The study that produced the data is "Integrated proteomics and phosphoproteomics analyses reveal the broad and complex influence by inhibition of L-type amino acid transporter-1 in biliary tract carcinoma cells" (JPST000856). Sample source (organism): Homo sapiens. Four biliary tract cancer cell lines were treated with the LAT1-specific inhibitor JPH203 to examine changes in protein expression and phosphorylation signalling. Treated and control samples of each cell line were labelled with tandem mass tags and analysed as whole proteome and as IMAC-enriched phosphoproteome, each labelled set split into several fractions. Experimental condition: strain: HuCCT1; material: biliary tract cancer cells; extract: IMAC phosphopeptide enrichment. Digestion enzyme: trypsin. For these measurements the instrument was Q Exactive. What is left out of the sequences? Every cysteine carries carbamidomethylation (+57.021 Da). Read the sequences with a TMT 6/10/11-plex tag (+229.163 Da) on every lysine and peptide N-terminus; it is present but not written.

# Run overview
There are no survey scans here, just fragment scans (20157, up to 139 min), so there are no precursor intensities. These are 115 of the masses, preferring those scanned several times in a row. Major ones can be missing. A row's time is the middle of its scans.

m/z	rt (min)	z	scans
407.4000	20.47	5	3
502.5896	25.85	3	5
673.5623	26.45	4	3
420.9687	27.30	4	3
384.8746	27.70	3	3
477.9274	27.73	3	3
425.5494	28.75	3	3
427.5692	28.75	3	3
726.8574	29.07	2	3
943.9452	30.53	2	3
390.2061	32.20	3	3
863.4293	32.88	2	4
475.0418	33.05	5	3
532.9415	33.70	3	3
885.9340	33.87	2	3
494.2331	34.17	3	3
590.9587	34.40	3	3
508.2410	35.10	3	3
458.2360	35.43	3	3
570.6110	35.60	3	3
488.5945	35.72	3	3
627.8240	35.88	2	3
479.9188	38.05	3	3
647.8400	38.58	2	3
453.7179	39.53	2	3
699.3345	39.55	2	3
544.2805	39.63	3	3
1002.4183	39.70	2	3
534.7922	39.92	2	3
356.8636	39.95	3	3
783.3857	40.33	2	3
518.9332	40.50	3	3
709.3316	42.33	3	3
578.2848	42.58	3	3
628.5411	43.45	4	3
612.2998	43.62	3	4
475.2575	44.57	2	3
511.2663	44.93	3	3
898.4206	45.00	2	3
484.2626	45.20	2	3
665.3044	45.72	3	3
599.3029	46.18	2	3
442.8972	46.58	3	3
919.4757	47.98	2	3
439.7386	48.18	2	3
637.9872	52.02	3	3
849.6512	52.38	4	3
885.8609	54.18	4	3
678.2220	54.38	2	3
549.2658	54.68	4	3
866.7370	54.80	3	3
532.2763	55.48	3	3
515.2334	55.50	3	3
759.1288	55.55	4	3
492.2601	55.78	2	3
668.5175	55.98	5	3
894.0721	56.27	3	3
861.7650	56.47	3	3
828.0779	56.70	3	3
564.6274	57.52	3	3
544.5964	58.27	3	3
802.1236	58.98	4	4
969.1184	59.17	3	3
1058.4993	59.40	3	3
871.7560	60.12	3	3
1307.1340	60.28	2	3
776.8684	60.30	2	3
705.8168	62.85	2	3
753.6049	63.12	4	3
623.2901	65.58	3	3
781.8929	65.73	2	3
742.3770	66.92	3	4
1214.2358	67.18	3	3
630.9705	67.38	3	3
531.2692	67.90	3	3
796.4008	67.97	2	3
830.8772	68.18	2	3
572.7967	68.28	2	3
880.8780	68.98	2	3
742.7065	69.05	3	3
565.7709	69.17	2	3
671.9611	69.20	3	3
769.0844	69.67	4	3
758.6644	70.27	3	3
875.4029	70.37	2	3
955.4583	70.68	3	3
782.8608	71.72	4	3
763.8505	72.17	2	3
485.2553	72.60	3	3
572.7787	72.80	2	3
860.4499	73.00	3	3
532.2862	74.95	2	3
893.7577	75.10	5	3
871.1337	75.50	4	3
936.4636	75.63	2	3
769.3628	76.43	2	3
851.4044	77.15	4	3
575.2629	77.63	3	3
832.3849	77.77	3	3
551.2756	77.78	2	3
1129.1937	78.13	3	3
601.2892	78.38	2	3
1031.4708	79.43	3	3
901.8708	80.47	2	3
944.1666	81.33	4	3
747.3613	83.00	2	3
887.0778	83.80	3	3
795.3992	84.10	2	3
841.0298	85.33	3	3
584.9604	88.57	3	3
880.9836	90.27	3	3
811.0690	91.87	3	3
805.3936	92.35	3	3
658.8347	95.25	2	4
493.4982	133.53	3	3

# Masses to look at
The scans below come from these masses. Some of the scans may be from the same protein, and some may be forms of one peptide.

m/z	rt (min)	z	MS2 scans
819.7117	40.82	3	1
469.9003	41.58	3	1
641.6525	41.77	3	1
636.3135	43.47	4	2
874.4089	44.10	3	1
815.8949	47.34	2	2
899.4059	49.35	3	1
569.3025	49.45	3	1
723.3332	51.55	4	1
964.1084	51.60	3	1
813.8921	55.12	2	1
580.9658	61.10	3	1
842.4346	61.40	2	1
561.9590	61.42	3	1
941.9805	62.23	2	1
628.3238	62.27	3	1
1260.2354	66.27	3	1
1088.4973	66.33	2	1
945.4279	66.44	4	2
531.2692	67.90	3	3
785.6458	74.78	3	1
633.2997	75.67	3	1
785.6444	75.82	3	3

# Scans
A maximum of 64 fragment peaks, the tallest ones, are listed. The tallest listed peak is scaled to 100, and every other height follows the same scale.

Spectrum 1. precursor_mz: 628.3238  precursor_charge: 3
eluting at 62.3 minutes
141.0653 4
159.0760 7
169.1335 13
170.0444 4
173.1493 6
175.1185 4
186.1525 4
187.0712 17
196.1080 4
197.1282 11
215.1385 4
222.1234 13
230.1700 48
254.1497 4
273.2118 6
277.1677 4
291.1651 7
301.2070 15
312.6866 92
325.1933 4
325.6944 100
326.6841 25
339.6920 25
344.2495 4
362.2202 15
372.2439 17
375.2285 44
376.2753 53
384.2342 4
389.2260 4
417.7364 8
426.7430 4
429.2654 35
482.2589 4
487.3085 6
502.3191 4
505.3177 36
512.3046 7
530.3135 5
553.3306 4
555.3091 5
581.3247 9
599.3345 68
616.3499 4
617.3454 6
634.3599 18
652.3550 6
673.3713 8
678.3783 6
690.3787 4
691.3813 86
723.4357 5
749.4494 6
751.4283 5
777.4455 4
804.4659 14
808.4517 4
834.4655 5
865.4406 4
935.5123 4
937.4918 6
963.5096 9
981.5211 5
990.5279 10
Best match: AAGTS(ph)PVGEIGEEK - high
Protein: Protein SON (SON, P18583)
Annotated peaks:
  691.38 y4
  599.33 b5-98
  376.28 y1
  230.17 whole tag
  505.32 y2
  429.27 b3
  634.36 y3
  372.24 b2
  187.07 internal-GE
  301.21 b1
  804.47 y5
  169.13 internal-PV-28
  197.13 internal-PV
  990.53 y7
  673.37 y4-18
  159.08 internal-GT
  512.30 b4-18
  487.31 y2-18
  273.21 a1
  530.31 b4
  981.52 b9-98
  141.07 internal-GT-18
  344.25 a2
  502.32 a4
  254.15 internal-PVG
  616.35 y3-18

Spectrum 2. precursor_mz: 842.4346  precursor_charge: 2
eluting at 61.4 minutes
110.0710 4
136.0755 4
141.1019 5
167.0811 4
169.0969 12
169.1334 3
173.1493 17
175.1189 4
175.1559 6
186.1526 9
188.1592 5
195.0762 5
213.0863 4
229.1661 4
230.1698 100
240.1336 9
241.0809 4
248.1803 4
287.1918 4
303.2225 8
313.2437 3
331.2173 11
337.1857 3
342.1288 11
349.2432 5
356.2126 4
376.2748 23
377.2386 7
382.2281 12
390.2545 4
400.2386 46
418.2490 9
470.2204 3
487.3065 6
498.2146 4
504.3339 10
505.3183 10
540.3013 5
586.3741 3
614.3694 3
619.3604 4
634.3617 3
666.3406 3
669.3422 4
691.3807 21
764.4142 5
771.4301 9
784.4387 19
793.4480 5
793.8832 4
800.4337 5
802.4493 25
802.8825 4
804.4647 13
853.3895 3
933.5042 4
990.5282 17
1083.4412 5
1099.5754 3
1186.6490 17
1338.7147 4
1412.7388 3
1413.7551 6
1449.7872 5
Compared with scan 1, this peptide measures about 199.09 Da lighter. Recurring here: that scan's y1, y2, y3, y4, y5 and y7. Shifted by that mass: that scan's b4 to 331.22 (b1 here).
Best match: TS(ph)PVGEIGEEK - high
Protein: Protein SON (SON, P18583)
Annotated peaks:
  230.17 whole tag
  400.24 b2-98
  376.27 y1
  691.38 y4
  1186.65 y9
  990.53 y7
  804.46 y5
  331.22 b1
  505.32 y2
  303.22 a1
  487.31 y2-18
  793.45 parent-98^2
  498.21 b2
  933.50 y6
  634.36 y3
  470.22 a2

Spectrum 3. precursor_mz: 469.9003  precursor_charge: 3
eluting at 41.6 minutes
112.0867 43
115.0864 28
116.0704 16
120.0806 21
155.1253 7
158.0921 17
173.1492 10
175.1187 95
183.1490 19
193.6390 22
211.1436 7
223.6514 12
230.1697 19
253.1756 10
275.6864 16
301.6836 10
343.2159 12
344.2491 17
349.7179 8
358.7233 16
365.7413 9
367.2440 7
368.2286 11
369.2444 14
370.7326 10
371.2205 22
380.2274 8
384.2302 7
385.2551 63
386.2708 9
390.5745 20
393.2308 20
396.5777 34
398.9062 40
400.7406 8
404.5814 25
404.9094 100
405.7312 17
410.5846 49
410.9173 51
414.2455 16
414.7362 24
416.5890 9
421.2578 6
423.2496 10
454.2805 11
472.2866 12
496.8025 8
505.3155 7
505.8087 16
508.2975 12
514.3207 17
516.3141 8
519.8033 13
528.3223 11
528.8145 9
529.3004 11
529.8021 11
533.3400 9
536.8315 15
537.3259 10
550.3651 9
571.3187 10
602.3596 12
Best match: RFS(ph)RS(ph)PIR - high
Protein: Protein SON (SON, P18583)
Annotated peaks:
  175.12 y1
  385.26 y3
  112.09 immonium R-17
  193.64 b1^2
  120.08 immonium F
  230.17 whole tag
  158.09 y1-17
  602.36 b3-98
  454.28 y4-98
  368.23 y3-17
  301.68 b3-98^2
  533.34 b2
  386.27 b1
  516.31 b2-17
  367.24 y3-18

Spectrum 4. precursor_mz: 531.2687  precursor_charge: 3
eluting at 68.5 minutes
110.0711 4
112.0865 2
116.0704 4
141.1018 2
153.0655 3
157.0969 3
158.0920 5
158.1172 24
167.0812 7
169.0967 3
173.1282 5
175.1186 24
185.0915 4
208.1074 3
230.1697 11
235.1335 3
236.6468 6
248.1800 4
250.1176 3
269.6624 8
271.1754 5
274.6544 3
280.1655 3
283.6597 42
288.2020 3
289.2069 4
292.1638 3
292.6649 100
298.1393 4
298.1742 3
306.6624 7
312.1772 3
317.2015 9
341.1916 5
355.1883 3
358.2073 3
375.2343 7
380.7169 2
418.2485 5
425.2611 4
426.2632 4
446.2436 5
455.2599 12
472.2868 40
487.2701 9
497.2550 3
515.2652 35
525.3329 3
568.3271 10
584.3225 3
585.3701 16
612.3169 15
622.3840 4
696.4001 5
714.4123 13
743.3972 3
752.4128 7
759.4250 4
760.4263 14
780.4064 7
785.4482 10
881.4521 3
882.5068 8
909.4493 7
Best match: SES(ph)PPAELPSLR - high
Protein: E3 ubiquitin-protein ligase TRIP12 (TRIP12, Q14669)
Annotated peaks:
  472.29 y4
  515.27 b3-98
  175.12 y1
  585.37 y5
  612.32 b4-98
  714.41 y6
  455.26 y4-17
  230.17 whole tag
  785.45 y7
  317.20 b1
  882.51 y8
  375.23 y3
  909.45 b7-98
  780.41 b6-98
  167.08 internal-PS-18
  236.65 y4^2
  158.09 y1-17
  271.18 y2-17
  696.40 y6-18
  418.25 a2
  446.24 b2
  185.09 internal-PS
  298.14 internal-PAE
  289.21 a1
  358.21 y3-17
  280.17 internal-LPS-18
  298.17 internal-LPS
  288.20 y2
  157.10 internal-PS-28
  169.10 internal-PA
  112.09 immonium R-17
  141.10 internal-PA-28

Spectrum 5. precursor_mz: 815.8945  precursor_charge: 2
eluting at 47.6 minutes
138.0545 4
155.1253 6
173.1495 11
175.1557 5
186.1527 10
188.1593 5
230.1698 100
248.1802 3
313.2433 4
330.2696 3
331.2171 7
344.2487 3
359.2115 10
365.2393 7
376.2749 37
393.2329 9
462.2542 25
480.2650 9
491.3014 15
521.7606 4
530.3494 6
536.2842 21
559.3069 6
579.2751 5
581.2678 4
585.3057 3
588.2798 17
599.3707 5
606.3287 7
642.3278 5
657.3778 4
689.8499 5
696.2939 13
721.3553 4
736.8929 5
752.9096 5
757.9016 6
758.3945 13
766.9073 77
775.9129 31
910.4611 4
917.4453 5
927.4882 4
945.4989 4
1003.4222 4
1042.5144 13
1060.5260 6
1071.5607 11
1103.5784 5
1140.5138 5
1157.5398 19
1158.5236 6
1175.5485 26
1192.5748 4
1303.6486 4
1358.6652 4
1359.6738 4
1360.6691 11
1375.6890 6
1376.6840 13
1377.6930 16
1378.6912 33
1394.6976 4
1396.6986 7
Best match: YS(ph)PPRDDDK - high
Protein: E3 ubiquitin-protein ligase TRIP12 (TRIP12, Q14669)
Annotated peaks:
  230.17 whole tag
  766.91 parent-98^2
  376.27 y1
  462.25 b2-98
  536.28 y7^2
  1157.54 b8-98
  491.30 y2
  696.29 internal-PPRDDD
  1042.51 b7-98
  1071.56 y7
  393.23 b1
  365.24 a1
  606.33 y3
  559.31 b3-98
  579.28 b8-98^2
  581.27 internal-PPRDD
  927.49 b6-98
  521.76 b7-98^2
  721.36 y4

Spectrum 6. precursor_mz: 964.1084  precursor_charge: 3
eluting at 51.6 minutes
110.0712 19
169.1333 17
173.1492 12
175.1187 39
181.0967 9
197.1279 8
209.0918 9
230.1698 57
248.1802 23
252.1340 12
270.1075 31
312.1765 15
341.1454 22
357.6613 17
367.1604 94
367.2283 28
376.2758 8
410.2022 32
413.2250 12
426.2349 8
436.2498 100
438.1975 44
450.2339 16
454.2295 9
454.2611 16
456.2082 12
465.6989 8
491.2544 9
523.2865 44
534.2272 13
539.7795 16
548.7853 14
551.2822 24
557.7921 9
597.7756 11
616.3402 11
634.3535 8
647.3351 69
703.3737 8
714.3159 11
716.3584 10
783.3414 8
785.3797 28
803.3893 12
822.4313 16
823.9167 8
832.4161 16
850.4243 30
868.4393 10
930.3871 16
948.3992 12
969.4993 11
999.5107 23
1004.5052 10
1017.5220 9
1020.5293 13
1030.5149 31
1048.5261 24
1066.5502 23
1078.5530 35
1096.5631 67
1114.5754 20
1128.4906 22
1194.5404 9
Best match: HS(ph)PTSEPTPPGDALPPVSS(ph)PHTHR - fairly high
Protein: Epidermal growth factor receptor kinase substrate 8-like protein 2 (EPS8L2, Q9H6S3)
Annotated peaks:
  436.25 b2-98
  367.16 internal-PPGD
  647.34 y5
  1096.56 y10-98
  230.17 whole tag
  438.20 internal-PPGDA
  175.12 y1
  270.11 internal-PGD
  850.42 b6-98
  367.23 b1
  551.28 internal-PPGDAL
  1048.53 b8-98
  999.51 y9-98
  341.15 internal-PGDA
  1128.49 b8-18
  110.07 immonium H
  169.13 internal-PV-28
  357.66 b4-18^2
  450.23 internal-PTPPG
  930.39 b6-18
  312.18 y2
  548.79 y10-98^2
  534.23 b2
  948.40 b6
  252.13 internal-PPG
  803.39 y7-98
  413.23 y3
  714.32 b4-18
  597.78 y10^2
  716.36 y6-98
  1194.54 y10
  454.23 internal-PGDAL
  465.70 b6-18^2
  634.35 b4-98
  197.13 internal-PV
  783.34 b13-18^2
  823.92 y16-98^2

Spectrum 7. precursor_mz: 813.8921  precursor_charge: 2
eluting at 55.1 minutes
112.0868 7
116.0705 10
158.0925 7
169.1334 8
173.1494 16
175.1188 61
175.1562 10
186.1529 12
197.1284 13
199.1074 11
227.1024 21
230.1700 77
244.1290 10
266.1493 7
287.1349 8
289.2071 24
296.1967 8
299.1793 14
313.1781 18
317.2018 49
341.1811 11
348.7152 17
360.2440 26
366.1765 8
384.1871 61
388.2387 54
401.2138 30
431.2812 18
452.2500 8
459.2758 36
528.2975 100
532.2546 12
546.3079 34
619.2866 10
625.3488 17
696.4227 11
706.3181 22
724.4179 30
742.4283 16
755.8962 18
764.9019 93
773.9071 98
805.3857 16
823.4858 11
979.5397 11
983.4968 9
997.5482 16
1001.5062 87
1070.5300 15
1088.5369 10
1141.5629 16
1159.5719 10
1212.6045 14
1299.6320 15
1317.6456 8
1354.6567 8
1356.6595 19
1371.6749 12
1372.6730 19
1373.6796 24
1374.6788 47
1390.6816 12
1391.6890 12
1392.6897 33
Best match: SAAS(ph)PVVSSMPER - high
Protein: Protein SON (SON, P18583)
Annotated peaks:
  528.30 b4-98
  764.90 parent-98^2
  1001.51 y9
  230.17 whole tag
  175.12 y1
  384.19 y3-17
  388.24 b2
  317.20 b1
  459.28 b3
  401.21 y3
  724.42 b6-98
  360.24 a2
  289.21 a1
  706.32 y6
  227.10 internal-PE
  431.28 a3
  625.35 b5-98
  805.39 y7
  997.55 b9-98
  1141.56 y11-98
  1070.53 y10-98
  1212.60 y12-98
  197.13 internal-PV
  532.25 y4
  199.11 internal-PE-28
  823.49 b7-98
  619.29 y5
  983.50 y9-18
  287.13 y2-17
  169.13 internal-PV-28
  296.20 internal-PVV
  112.09 immonium R-17
  158.09 y1-17

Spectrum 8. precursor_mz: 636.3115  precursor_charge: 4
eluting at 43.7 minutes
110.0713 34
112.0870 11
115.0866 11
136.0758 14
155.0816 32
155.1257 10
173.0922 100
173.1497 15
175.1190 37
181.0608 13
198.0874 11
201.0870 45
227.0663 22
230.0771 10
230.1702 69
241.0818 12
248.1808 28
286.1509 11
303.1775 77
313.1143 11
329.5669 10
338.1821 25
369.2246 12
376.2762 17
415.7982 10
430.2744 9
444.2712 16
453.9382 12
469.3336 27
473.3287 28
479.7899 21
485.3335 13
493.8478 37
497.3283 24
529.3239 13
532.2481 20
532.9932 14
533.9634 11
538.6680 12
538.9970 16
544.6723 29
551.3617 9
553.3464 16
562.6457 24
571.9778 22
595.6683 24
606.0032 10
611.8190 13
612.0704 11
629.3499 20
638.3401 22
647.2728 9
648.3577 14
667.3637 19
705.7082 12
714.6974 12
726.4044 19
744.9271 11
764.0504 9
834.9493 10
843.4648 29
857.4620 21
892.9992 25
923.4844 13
Best match: KGNEAVAS(ph)RDLSEN(deam)NDQR - medium
Protein: Golgi membrane protein 1 (GOLM1, Q8NBJ4), if the peptide is right
Annotated peaks:
  303.18 y2
  230.17 whole tag
  175.12 y1
  479.79 b5^2
  532.25 y4
  444.27 b4^2
  611.82 parent-98^4
  529.32 b6^2
  286.15 y2-17
  112.09 immonium R-17
  612.07 parent-98^4 13C
  647.27 y5

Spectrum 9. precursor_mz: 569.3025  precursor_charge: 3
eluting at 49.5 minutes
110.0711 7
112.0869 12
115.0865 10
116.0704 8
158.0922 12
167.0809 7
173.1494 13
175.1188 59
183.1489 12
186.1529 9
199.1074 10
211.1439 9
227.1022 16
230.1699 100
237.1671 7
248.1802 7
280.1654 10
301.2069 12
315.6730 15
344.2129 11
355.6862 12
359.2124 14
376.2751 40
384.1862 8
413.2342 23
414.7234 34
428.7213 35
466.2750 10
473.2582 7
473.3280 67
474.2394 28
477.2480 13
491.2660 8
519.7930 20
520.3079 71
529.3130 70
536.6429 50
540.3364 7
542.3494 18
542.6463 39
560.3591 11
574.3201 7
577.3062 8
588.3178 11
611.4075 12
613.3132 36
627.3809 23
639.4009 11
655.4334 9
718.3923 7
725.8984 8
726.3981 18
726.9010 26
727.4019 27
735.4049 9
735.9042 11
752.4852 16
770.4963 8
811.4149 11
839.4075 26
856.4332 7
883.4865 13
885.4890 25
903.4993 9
Best match: EDRPEPLS(ph)PK - high
Protein: Opioid growth factor receptor (OGFR, Q9NZT2)
Annotated peaks:
  230.17 whole tag
  473.33 y2
  536.64 parent-98^3
  376.28 y1
  613.31 b3-17
  428.72 b5^2
  474.24 b2
  839.41 b5-17
  542.35 y3-98
  752.49 y5-98
  315.67 b3^2
  359.21 b1
  477.25 b6^2
  355.69 b4-17^2
  112.09 immonium R-17
  655.43 y4-98
  735.40 y4-18
  237.17 y2^2
  856.43 b5

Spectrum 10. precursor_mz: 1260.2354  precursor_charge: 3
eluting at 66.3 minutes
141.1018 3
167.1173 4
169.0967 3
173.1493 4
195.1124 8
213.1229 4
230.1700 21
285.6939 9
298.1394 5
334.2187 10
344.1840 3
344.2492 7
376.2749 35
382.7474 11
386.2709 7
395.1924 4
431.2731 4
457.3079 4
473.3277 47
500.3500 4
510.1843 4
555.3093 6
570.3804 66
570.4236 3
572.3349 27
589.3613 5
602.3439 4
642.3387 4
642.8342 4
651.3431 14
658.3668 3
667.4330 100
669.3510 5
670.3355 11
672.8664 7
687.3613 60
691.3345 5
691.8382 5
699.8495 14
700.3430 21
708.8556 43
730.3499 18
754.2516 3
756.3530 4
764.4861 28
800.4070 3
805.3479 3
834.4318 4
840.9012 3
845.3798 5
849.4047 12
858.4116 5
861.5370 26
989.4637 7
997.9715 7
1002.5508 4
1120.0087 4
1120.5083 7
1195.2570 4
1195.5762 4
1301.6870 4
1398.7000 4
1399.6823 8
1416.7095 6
Best match: RADDFPVRDDPS(ph)DVT(ph)DEDEGPAEPPPPPK - high
Protein: Rab-like protein 6 (RABL6, Q3YEC7)
Annotated peaks:
  667.43 y4
  570.38 y3
  687.36 b4
  473.33 y2
  708.86 b10^2
  376.27 y1
  764.49 y5
  572.33 b3
  861.54 y6
  230.17 whole tag
  700.34 b10-17^2
  699.85 b10-18^2
  651.34 b9^2
  849.40 b13-98^2
  382.75 y5^2
  670.34 b4-17
  334.22 y4^2
  285.69 y3^2
  1399.68 b10-17
  195.11 internal-PP
  386.27 b1
  672.87 y11^2
  1416.71 b10
  555.31 b3-17
  669.35 b4-18
  298.14 internal-PAE
  431.27 y6^2
  1398.70 b10-18
  642.83 b9-17^2
  642.34 b9-18^2
  457.31 b2
  395.19 internal-PAEP
  834.43 b5
  1301.69 b9
  167.12 internal-PP-28
  169.10 internal-PA
  141.10 internal-PA-28
  344.18 b4^2

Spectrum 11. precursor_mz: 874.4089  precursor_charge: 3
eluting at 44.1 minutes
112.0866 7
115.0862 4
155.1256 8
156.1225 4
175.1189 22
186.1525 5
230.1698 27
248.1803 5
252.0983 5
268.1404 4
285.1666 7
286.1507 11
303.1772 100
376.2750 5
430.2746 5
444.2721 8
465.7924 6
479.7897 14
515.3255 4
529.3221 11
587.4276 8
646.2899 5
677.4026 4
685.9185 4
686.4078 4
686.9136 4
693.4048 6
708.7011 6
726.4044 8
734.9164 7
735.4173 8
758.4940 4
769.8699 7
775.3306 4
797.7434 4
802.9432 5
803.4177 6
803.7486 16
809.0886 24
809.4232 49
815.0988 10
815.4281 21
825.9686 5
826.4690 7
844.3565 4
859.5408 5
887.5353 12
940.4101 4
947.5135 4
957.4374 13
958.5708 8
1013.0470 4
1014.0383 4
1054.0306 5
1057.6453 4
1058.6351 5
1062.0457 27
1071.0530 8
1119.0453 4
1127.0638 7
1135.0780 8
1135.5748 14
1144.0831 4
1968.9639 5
Best match: KGNEAVAS(ph)RDLS(ph)ENNDQR - high
Protein: Golgi membrane protein 1 (GOLM1, Q8NBJ4)
Annotated peaks:
  303.18 y2
  230.17 whole tag
  175.12 y1
  479.79 b5^2
  957.44 y8-98
  887.54 b4
  529.32 b6^2
  286.15 y2-17
  444.27 b4^2
  958.57 b5
  735.42 b10-98^2 13C
  587.43 b1
  285.17 y2-18
  734.92 b10-98^2
  112.09 immonium R-17
  646.29 y5
  859.54 a4
  677.40 b9-98^2
  1057.65 b6
  758.49 b3
  775.33 y6
  844.36 y7-98

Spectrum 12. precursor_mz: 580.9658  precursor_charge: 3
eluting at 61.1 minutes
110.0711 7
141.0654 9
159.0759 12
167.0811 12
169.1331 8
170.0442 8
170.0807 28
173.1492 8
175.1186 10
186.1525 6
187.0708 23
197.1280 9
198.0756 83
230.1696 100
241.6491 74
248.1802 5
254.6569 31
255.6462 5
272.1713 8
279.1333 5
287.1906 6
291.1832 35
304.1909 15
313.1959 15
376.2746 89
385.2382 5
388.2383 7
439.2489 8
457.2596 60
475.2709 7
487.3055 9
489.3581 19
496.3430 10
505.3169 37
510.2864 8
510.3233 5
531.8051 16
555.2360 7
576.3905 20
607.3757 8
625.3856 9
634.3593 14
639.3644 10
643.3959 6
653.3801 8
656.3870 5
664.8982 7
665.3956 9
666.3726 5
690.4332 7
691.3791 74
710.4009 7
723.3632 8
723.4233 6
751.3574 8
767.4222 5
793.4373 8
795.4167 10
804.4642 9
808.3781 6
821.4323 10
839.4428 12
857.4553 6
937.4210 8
Against scan 2, the neutral mass is about 57.02 Da heavier. The peaks in common include scan 2's y1, y2, y3, y4 and y5. Moved by the same mass: scan 2's b1 to 388.24 (b2 here), b2 to 555.24 (b3 here).
Best match: GTS(ph)PVGEIGEEK - high
Protein: Protein SON (SON, P18583)
Annotated peaks:
  230.17 whole tag
  376.27 y1
  691.38 y4
  457.26 b3-98
  505.32 y2
  634.36 y3
  839.44 b7-98
  804.46 y5
  487.31 y2-18
  653.38 b5-98
  723.36 a5
  937.42 b7
  751.36 b5
  388.24 b2
  710.40 b6-98
  555.24 b3
  287.19 b1
  808.38 b6

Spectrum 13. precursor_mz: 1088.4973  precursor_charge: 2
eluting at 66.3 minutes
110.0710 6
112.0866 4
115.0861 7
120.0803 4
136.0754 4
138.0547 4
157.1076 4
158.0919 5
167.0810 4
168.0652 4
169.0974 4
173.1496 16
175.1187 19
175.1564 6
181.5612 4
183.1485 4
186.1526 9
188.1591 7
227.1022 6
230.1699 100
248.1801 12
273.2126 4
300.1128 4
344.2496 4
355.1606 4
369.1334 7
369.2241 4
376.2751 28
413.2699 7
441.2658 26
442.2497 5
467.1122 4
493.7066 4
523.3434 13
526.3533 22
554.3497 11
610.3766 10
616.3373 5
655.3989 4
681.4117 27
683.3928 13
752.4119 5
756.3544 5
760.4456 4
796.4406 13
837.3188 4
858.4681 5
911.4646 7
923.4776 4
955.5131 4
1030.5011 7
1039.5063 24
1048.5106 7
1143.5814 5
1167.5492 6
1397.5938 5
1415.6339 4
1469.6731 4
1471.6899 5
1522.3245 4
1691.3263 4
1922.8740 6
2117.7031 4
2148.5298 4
Best match: PNIES(ph)GNEDDDASFK - high
Protein: Eukaryotic translation initiation factor 5B (EIF5B, O60841)
Annotated peaks:
  230.17 whole tag
  376.28 y1
  681.41 y4
  441.27 b2
  1039.51 parent-98^2
  526.35 a3
  683.39 b4
  796.44 y5
  523.34 y2
  554.35 b3
  610.38 y3
  413.27 a2
  911.46 y6
  1167.55 b9-98
  1397.59 b11-98
  752.41 b5-98
  655.40 a4
  923.48 b7-98
  120.08 immonium F

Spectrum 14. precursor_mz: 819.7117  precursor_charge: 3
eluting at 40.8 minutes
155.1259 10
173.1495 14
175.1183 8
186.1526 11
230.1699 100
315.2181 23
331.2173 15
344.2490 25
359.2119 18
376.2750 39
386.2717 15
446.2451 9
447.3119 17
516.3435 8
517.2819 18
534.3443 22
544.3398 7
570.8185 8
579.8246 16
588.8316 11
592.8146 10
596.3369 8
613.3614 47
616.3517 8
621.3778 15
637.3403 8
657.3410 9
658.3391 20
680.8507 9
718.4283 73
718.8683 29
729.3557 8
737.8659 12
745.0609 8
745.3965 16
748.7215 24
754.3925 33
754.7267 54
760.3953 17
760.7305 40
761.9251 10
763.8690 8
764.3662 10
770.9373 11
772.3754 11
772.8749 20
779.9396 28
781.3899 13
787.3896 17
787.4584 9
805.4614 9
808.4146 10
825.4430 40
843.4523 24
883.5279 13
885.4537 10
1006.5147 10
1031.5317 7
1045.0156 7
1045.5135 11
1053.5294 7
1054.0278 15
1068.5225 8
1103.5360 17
Best match: RSASPDYNRT(ph)N(deam)S(ph)PSSAK - low; or RSASPDYN(deam)RT(ph)NS(ph)PSSAK - very low; or RSASPDYNRT(ph)NS(ph)PSSAK picked at isotope +1 - very low
The extra dalton could be deamidation or an isotope peak.
Protein: E3 ubiquitin-protein ligase TRIP12 (TRIP12, Q14669), if the peptide is right
Annotated peaks (top candidate):
  230.17 whole tag
  718.43 y5
  613.36 b4-18
  825.44 b6-18
  376.28 y1
  843.45 b6
  534.34 y3
  447.31 y2
  1103.54 b8-17
  386.27 b1
  621.38 y4
  737.87 b11-98^2
  1006.51 b7
  516.34 a3
  544.34 b3

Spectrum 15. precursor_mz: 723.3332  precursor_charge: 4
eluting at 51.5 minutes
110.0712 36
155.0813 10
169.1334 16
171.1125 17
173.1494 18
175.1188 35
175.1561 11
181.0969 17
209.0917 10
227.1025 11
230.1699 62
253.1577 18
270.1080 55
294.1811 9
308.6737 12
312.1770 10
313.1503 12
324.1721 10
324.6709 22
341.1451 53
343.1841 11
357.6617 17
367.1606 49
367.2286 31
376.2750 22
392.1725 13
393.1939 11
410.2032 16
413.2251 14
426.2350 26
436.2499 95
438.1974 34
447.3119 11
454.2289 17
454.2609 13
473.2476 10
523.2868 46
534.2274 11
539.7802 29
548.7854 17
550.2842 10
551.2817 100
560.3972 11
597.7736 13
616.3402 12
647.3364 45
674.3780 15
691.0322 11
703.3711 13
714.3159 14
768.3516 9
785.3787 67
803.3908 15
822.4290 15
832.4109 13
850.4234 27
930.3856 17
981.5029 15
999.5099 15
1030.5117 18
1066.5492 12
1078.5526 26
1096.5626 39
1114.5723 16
Same neutral mass as scan 6, in a different charge state and at about the same time. Shared peaks include scan 6's b1, b2, y1, y2, y3, y5 and y10^2.
Best match: HS(ph)PTSEPTPPGDALPPVSS(ph)PHTHR - medium; or HS(ph)PTSEPTPPGDALPPVS(ph)SPHTHR - very low
The fragments leave the site open.
Protein: Epidermal growth factor receptor kinase substrate 8-like protein 2 (EPS8L2, Q9H6S3), if the peptide is right
Annotated peaks (top candidate):
  551.28 internal-PPGDAL
  436.25 b2-98
  230.17 whole tag
  270.11 internal-PGD
  341.15 internal-PGDA
  367.16 internal-PPGD
  647.34 y5
  1096.56 y10-98
  110.07 immonium H
  175.12 y1
  438.20 internal-PPGDA
  367.23 b1
  850.42 b6-98
  357.66 b4-18^2
  548.79 y10-98^2
  454.23 internal-PGDAL
  930.39 b6-18
  999.51 y9-98
  803.39 y7-98
  714.32 b4-18
  413.23 y3
  597.77 y10^2
  534.23 b2
  550.28 y4
  312.18 y2
  324.17 y5^2
  294.18 internal-PPV

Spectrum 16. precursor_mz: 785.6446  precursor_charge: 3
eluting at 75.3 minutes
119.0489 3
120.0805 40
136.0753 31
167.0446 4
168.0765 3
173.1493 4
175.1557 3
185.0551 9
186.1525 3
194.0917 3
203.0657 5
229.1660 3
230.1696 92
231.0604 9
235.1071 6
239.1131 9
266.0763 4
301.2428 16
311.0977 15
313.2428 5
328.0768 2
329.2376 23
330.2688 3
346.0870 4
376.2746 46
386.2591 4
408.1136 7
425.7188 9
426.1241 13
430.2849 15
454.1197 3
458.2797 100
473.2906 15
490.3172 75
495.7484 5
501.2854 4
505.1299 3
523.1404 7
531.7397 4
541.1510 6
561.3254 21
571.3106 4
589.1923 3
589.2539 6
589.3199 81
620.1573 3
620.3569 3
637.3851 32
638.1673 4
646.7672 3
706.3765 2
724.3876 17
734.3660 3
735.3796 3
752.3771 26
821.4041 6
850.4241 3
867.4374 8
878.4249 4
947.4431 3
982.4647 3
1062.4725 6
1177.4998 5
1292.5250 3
Best match: VEMYS(ph)GS(ph)DDDDDFNK - high
Protein: Eukaryotic translation initiation factor 5B (EIF5B, O60841)
Annotated peaks:
  458.28 b2
  230.17 whole tag
  589.32 b3
  490.32 y2
  376.27 y1
  120.08 immonium F
  637.39 y3
  136.08 immonium Y
  752.38 b4
  329.24 b1
  561.33 a3
  724.39 a4
  301.24 a1
  473.29 y2-17
  430.28 a2
  231.06 internal-DD
  867.44 y5
  821.40 b5-98
  203.07 internal-DD-28
  878.42 b6-98
  346.09 internal-DDD
  571.31 b3-18
  982.46 y6
  735.38 y4-17
  620.36 y3-17
  734.37 b4-18

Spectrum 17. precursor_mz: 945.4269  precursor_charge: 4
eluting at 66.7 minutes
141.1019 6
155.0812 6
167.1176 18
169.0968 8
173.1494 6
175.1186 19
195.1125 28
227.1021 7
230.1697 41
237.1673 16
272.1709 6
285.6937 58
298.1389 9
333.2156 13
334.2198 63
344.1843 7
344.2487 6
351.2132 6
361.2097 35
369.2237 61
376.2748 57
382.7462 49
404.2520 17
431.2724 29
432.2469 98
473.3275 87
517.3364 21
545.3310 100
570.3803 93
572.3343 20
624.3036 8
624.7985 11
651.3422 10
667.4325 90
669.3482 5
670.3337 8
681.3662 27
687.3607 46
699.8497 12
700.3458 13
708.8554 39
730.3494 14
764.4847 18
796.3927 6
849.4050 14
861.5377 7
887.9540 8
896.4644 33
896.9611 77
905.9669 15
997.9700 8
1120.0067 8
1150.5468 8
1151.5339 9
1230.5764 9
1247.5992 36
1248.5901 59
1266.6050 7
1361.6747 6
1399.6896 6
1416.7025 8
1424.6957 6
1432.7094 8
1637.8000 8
Same neutral mass as scan 10, in a different charge state and at about the same time. The peaks in common include scan 10's y3, y3^2, y4, y4^2, y5, y5^2, y6 and y6^2.
Best match: RADDFPVRDDPS(ph)DVT(ph)DEDEGPAEPPPPPK - fairly high
Protein: Rab-like protein 6 (RABL6, Q3YEC7)
Annotated peaks:
  570.38 y3
  667.43 y4
  473.33 y2
  334.22 y4^2
  285.69 y3^2
  376.27 y1
  382.75 y5^2
  687.36 b4
  230.17 whole tag
  708.86 b10^2
  431.27 y6^2
  195.11 internal-PP
  572.33 b3
  764.48 y5
  167.12 internal-PP-28
  237.17 y2^2
  849.41 b13-98^2
  700.35 b10-17^2
  699.85 b10-18^2
  651.34 b9^2
  298.14 internal-PAE
  169.10 internal-PA
  670.33 b4-17
  1416.70 b10
  861.54 y6
  227.10 internal-EP
  344.18 b4^2
  1399.69 b10-17
  155.08 internal-GP
  141.10 internal-PA-28
  669.35 b4-18

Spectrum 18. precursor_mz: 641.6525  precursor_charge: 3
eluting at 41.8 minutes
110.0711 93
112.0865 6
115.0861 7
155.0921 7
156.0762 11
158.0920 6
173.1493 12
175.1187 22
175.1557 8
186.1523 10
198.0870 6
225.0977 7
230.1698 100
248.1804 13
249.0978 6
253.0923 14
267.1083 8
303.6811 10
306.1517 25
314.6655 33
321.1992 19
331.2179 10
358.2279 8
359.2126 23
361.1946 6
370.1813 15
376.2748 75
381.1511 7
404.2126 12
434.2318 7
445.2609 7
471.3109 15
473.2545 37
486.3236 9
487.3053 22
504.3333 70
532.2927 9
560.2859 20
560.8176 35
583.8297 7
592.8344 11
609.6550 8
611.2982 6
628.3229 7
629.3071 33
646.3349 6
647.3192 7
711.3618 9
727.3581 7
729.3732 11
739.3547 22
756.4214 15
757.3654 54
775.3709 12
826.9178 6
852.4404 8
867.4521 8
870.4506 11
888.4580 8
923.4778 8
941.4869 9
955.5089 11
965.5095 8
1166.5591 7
Best match: ENSS(ph)QIAQDHQK - high
Protein: Tyrosine-protein kinase BAZ1B (BAZ1B, Q9UIG0)
Annotated peaks:
  230.17 whole tag
  110.07 immonium H
  376.27 y1
  504.33 y2
  757.37 b5-98
  473.25 b2
  629.31 b4-98
  359.21 b1
  487.31 y2-17
  560.29 b3
  321.20 y3^2
  756.42 y4
  253.09 internal-DH
  870.45 b6-98
  955.51 y6
  331.22 a1
  941.49 b7-98
  486.32 y2-18
  532.29 a3
  867.45 y5-17
  381.15 internal-QDH
  445.26 a2
  225.10 internal-DH-28
  434.23 y5-17^2

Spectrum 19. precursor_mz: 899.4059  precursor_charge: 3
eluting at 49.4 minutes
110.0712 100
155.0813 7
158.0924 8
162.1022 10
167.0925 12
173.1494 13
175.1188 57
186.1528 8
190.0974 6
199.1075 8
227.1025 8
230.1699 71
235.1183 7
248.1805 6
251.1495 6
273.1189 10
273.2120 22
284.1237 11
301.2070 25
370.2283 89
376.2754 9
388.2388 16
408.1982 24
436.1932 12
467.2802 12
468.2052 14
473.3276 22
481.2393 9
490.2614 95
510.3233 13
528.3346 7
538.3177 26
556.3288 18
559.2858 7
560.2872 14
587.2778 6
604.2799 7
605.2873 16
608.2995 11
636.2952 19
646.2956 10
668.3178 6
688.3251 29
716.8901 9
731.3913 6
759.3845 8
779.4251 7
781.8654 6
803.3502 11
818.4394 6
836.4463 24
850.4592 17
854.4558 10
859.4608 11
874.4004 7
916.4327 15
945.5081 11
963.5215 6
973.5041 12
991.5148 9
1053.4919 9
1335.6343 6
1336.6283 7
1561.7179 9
Best match: unknown

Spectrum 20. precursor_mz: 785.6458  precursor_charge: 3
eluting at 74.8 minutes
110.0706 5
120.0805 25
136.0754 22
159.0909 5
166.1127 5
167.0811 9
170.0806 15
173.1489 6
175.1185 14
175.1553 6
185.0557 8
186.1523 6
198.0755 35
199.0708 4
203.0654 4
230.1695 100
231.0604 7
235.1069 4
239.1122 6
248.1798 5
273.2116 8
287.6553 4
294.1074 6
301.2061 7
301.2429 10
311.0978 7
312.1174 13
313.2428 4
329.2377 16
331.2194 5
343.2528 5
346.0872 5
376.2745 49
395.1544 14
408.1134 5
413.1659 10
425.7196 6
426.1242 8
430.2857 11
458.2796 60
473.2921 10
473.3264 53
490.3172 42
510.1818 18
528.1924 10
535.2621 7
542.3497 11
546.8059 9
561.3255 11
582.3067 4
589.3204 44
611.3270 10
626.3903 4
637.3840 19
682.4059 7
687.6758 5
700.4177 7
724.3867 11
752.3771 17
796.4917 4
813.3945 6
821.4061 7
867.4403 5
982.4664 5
Same precursor as scan 16. Shared peaks include that scan's b2, b3, b4, y1, y2, y3, y5 and y6.
Best match: VEMYS(ph)GS(ph)DDDDDFNK - high
Protein: Eukaryotic translation initiation factor 5B (EIF5B, O60841)
Annotated peaks:
  230.17 whole tag
  458.28 b2
  376.27 y1
  589.32 b3
  490.32 y2
  120.08 immonium F
  136.08 immonium Y
  637.38 y3
  752.38 b4
  329.24 b1
  561.33 a3
  430.29 a2
  724.39 a4
  473.29 y2-17
  301.24 a1
  821.41 b5-98
  231.06 internal-DD
  867.44 y5
  982.47 y6
  346.09 internal-DDD
  203.07 internal-DD-28

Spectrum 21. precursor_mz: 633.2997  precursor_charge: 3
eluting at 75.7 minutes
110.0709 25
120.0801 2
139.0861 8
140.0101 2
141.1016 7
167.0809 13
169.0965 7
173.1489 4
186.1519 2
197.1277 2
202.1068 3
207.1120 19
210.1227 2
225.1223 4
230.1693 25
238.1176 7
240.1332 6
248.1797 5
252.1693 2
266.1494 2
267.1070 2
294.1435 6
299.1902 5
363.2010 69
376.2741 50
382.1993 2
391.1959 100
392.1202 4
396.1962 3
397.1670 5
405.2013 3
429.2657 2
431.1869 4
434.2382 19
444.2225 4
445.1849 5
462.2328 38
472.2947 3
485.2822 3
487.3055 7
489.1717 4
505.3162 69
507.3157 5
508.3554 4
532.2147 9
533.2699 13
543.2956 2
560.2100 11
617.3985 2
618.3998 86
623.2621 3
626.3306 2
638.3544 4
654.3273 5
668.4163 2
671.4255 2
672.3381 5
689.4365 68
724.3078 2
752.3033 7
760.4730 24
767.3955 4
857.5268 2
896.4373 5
Best match: S(ph)PEEHLEEMMK - fairly high
Protein: Tyrosine-protein kinase BAZ1B (BAZ1B, Q9UIG0)
Annotated peaks:
  376.27 y1
  110.07 immonium H
  230.17 whole tag
  752.30 b4
  654.33 b4-98
  397.17 b1
  445.18 b5^2
  507.32 y2
  896.44 y5
  638.35 y3
  767.40 y4
  396.20 b5-98^2
  623.26 b3
  724.31 a4

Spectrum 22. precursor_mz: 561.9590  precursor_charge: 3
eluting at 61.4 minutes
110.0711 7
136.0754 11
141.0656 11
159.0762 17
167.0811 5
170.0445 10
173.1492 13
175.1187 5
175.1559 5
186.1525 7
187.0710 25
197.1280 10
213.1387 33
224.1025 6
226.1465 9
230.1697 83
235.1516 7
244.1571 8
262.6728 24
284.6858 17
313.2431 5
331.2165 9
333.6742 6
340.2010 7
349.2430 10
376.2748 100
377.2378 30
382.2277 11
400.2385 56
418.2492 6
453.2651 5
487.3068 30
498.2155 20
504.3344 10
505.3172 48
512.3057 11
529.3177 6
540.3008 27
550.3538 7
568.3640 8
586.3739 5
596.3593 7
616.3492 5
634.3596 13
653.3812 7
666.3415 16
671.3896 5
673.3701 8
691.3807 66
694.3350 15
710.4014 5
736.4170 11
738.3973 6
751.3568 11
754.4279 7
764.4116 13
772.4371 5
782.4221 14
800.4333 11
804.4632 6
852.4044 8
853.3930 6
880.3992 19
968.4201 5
Same neutral mass as scan 2, at another charge and at about the same time. The peaks in common include scan 2's b1, b2, y1, y2, y3, y4 and y5.
Best match: TS(ph)PVGEIGEEK - high
Protein: Protein SON (SON, P18583)
Annotated peaks:
  376.27 y1
  230.17 whole tag
  691.38 y4
  400.24 b2-98
  505.32 y2
  487.31 y2-18
  187.07 internal-GE
  498.22 b2
  880.40 b6
  159.08 internal-GE-28
  666.34 a4
  694.34 b4
  782.42 b6-98
  634.36 y3
  751.36 b5
  197.13 internal-PV
  331.22 b1
  673.37 y4-18
  852.40 a6
  244.16 y2-18^2
  653.38 b5-98
  596.36 b4-98
  804.46 y5
  616.35 y3-18

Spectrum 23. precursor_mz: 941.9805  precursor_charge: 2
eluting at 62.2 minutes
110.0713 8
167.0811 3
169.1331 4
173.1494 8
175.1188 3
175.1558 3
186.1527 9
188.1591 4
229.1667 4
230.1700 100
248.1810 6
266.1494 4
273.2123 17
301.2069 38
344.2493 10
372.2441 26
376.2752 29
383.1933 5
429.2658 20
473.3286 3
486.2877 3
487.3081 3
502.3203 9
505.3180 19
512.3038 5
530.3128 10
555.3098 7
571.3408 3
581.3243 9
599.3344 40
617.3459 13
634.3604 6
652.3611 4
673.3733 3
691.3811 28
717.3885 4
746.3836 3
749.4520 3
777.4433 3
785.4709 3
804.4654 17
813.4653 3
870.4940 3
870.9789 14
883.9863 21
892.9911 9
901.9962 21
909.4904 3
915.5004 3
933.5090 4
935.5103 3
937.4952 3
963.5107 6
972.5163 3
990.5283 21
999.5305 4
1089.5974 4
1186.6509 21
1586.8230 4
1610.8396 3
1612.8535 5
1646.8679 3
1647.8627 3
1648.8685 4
Same neutral mass as scan 1, at another charge and at about the same time. Shared peaks include scan 1's b3, b4, y1, y2, y3, y4, y5 and y7.
Best match: AAGTS(ph)PVGEIGEEK - high
Protein: Protein SON (SON, P18583)
Annotated peaks:
  230.17 whole tag
  599.33 b5-98
  301.21 b1
  376.28 y1
  691.38 y4
  372.24 b2
  1186.65 y9
  990.53 y7
  429.27 b3
  505.32 y2
  273.21 a1
  804.47 y5
  530.31 b4
  344.25 a2
  502.32 a4
  892.99 parent-98^2
  634.36 y3
  512.30 b4-18
  383.19 internal-PVGE
  1089.60 y8
  933.51 y6
  487.31 y2-18
  972.52 y7-18
  673.37 y4-18
  915.50 y6-18

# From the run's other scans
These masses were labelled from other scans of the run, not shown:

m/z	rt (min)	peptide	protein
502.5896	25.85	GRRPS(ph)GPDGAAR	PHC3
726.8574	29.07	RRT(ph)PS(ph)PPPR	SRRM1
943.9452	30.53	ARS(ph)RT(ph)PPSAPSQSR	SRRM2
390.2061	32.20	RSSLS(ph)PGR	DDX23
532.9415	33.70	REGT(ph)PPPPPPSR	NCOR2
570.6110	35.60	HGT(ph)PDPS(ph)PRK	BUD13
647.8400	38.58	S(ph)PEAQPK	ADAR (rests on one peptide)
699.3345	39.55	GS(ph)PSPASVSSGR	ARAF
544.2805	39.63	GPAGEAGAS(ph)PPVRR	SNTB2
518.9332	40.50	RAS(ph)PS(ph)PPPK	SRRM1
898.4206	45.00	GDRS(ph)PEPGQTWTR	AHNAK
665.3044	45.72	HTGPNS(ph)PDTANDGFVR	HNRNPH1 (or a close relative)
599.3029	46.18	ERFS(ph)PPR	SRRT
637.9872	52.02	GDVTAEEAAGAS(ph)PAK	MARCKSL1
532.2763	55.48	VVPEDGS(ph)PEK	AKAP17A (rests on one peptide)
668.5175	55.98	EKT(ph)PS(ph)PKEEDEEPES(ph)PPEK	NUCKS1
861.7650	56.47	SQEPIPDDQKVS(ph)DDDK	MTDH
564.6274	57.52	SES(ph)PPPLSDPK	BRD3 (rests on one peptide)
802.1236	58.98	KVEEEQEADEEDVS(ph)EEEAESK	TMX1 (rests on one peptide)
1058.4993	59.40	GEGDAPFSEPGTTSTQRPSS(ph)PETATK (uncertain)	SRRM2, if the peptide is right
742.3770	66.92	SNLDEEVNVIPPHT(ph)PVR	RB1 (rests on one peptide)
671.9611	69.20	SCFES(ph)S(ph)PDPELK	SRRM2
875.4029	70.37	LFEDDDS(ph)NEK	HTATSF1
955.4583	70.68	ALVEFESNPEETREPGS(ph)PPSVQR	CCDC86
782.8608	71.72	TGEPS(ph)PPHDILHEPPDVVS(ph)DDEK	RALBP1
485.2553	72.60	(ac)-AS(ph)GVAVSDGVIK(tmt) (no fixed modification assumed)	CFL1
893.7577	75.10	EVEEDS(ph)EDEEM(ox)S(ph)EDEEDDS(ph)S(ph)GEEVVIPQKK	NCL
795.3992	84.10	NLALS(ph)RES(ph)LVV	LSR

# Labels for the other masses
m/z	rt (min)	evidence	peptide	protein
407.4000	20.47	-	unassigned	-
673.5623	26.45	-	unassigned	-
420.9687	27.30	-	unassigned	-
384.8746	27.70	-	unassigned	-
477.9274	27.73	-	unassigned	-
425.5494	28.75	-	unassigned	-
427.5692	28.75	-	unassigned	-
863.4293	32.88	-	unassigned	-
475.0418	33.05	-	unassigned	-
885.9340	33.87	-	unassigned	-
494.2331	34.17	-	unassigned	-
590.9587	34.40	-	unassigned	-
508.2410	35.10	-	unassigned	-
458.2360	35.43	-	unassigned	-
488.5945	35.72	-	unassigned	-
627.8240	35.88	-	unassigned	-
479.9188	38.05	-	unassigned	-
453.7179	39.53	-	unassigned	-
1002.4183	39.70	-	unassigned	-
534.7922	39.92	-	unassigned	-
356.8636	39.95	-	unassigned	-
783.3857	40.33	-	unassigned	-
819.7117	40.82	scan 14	RSASPDYNRT(ph)N(deam)S(ph)PSSAK (uncertain)	TRIP12, if the peptide is right
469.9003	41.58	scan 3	RFS(ph)RS(ph)PIR	SON
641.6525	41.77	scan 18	ENSS(ph)QIAQDHQK	BAZ1B
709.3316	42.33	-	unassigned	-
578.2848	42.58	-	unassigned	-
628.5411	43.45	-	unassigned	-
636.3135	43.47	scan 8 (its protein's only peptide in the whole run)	KGNEAVAS(ph)RDLSEN(deam)NDQR (uncertain)	GOLM1, if the peptide is right (rests on one peptide)
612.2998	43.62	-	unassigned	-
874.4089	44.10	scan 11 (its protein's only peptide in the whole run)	KGNEAVAS(ph)RDLS(ph)ENNDQR	GOLM1 (rests on one peptide)
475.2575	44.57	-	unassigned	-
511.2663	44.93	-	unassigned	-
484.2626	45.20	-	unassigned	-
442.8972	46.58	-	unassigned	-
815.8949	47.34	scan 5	YS(ph)PPRDDDK	TRIP12
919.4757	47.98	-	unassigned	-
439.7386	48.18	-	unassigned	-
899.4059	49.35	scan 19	unassigned	-
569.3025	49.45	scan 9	EDRPEPLS(ph)PK	OGFR
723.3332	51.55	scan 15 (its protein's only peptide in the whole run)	HS(ph)PTSEPTPPGDALPPVSS(ph)PHTHR (uncertain)	EPS8L2, if the peptide is right (rests on one peptide)
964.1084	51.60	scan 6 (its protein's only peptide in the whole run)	HS(ph)PTSEPTPPGDALPPVSS(ph)PHTHR	EPS8L2 (rests on one peptide)
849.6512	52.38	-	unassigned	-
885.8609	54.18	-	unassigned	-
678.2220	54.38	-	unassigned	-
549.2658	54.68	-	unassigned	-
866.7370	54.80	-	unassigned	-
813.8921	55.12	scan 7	SAAS(ph)PVVSSMPER	SON
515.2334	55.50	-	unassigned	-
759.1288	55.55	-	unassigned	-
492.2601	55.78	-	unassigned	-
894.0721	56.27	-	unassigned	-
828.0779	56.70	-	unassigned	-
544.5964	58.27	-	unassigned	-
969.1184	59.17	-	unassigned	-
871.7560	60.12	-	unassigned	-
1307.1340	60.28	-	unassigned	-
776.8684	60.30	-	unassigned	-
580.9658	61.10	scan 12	GTS(ph)PVGEIGEEK	SON
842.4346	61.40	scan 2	TS(ph)PVGEIGEEK	SON
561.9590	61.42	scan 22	TS(ph)PVGEIGEEK	SON
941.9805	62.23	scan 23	AAGTS(ph)PVGEIGEEK	SON
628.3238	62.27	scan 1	AAGTS(ph)PVGEIGEEK	SON
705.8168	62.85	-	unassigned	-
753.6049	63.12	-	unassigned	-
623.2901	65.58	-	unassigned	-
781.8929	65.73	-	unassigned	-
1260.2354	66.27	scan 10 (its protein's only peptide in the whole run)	RADDFPVRDDPS(ph)DVT(ph)DEDEGPAEPPPPPK	RABL6 (rests on one peptide)
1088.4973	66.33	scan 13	PNIES(ph)GNEDDDASFK	EIF5B
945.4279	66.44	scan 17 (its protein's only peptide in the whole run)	RADDFPVRDDPS(ph)DVT(ph)DEDEGPAEPPPPPK	RABL6 (rests on one peptide)
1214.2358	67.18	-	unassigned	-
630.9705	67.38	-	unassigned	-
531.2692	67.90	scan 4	SES(ph)PPAELPSLR	TRIP12
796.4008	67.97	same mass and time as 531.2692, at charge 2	SES(ph)PPAELPSLR	TRIP12
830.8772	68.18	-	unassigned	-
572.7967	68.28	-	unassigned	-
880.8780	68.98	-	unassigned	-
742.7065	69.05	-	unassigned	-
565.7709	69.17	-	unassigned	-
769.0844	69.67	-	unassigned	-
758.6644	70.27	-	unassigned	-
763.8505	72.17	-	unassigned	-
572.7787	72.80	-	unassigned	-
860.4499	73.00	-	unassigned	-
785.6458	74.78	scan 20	VEMYS(ph)GS(ph)DDDDDFNK	EIF5B
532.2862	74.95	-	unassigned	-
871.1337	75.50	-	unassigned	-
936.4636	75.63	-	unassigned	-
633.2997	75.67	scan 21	S(ph)PEEHLEEMMK	BAZ1B
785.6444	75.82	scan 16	VEMYS(ph)GS(ph)DDDDDFNK	EIF5B
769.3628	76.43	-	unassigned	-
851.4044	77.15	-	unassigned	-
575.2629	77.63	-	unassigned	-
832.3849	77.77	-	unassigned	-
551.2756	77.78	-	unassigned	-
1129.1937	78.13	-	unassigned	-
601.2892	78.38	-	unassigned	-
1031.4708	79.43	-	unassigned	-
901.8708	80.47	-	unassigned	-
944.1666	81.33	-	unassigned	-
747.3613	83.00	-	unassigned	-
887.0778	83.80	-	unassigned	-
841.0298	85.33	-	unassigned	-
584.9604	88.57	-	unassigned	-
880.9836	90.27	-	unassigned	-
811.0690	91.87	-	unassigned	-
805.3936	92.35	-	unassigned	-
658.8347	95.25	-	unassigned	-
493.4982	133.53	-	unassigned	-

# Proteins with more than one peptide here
- Scans 1, 2, 3, 7, 12, 22 and 23: 5 peptides of Protein SON (SON, P18583). These scans cover residues 1552-1565, 1766-1778 and 2027-2034 of its 2426 residues.
- Scans 4 and 5: 2 peptides of E3 ubiquitin-protein ligase TRIP12 (TRIP12, Q14669). These scans cover residues 310-321 and 1015-1023 of its 1992 residues. Scan 14 may belong here too.
- Scans 13, 16 and 20: 2 peptides of Eukaryotic translation initiation factor 5B (EIF5B, O60841). These scans cover residues 131-145 and 210-224 of its 1220 residues.
- Scans 18 and 21: 2 peptides of Tyrosine-protein kinase BAZ1B (BAZ1B, Q9UIG0). These scans cover residues 164-175 and 361-371 of its 1483 residues.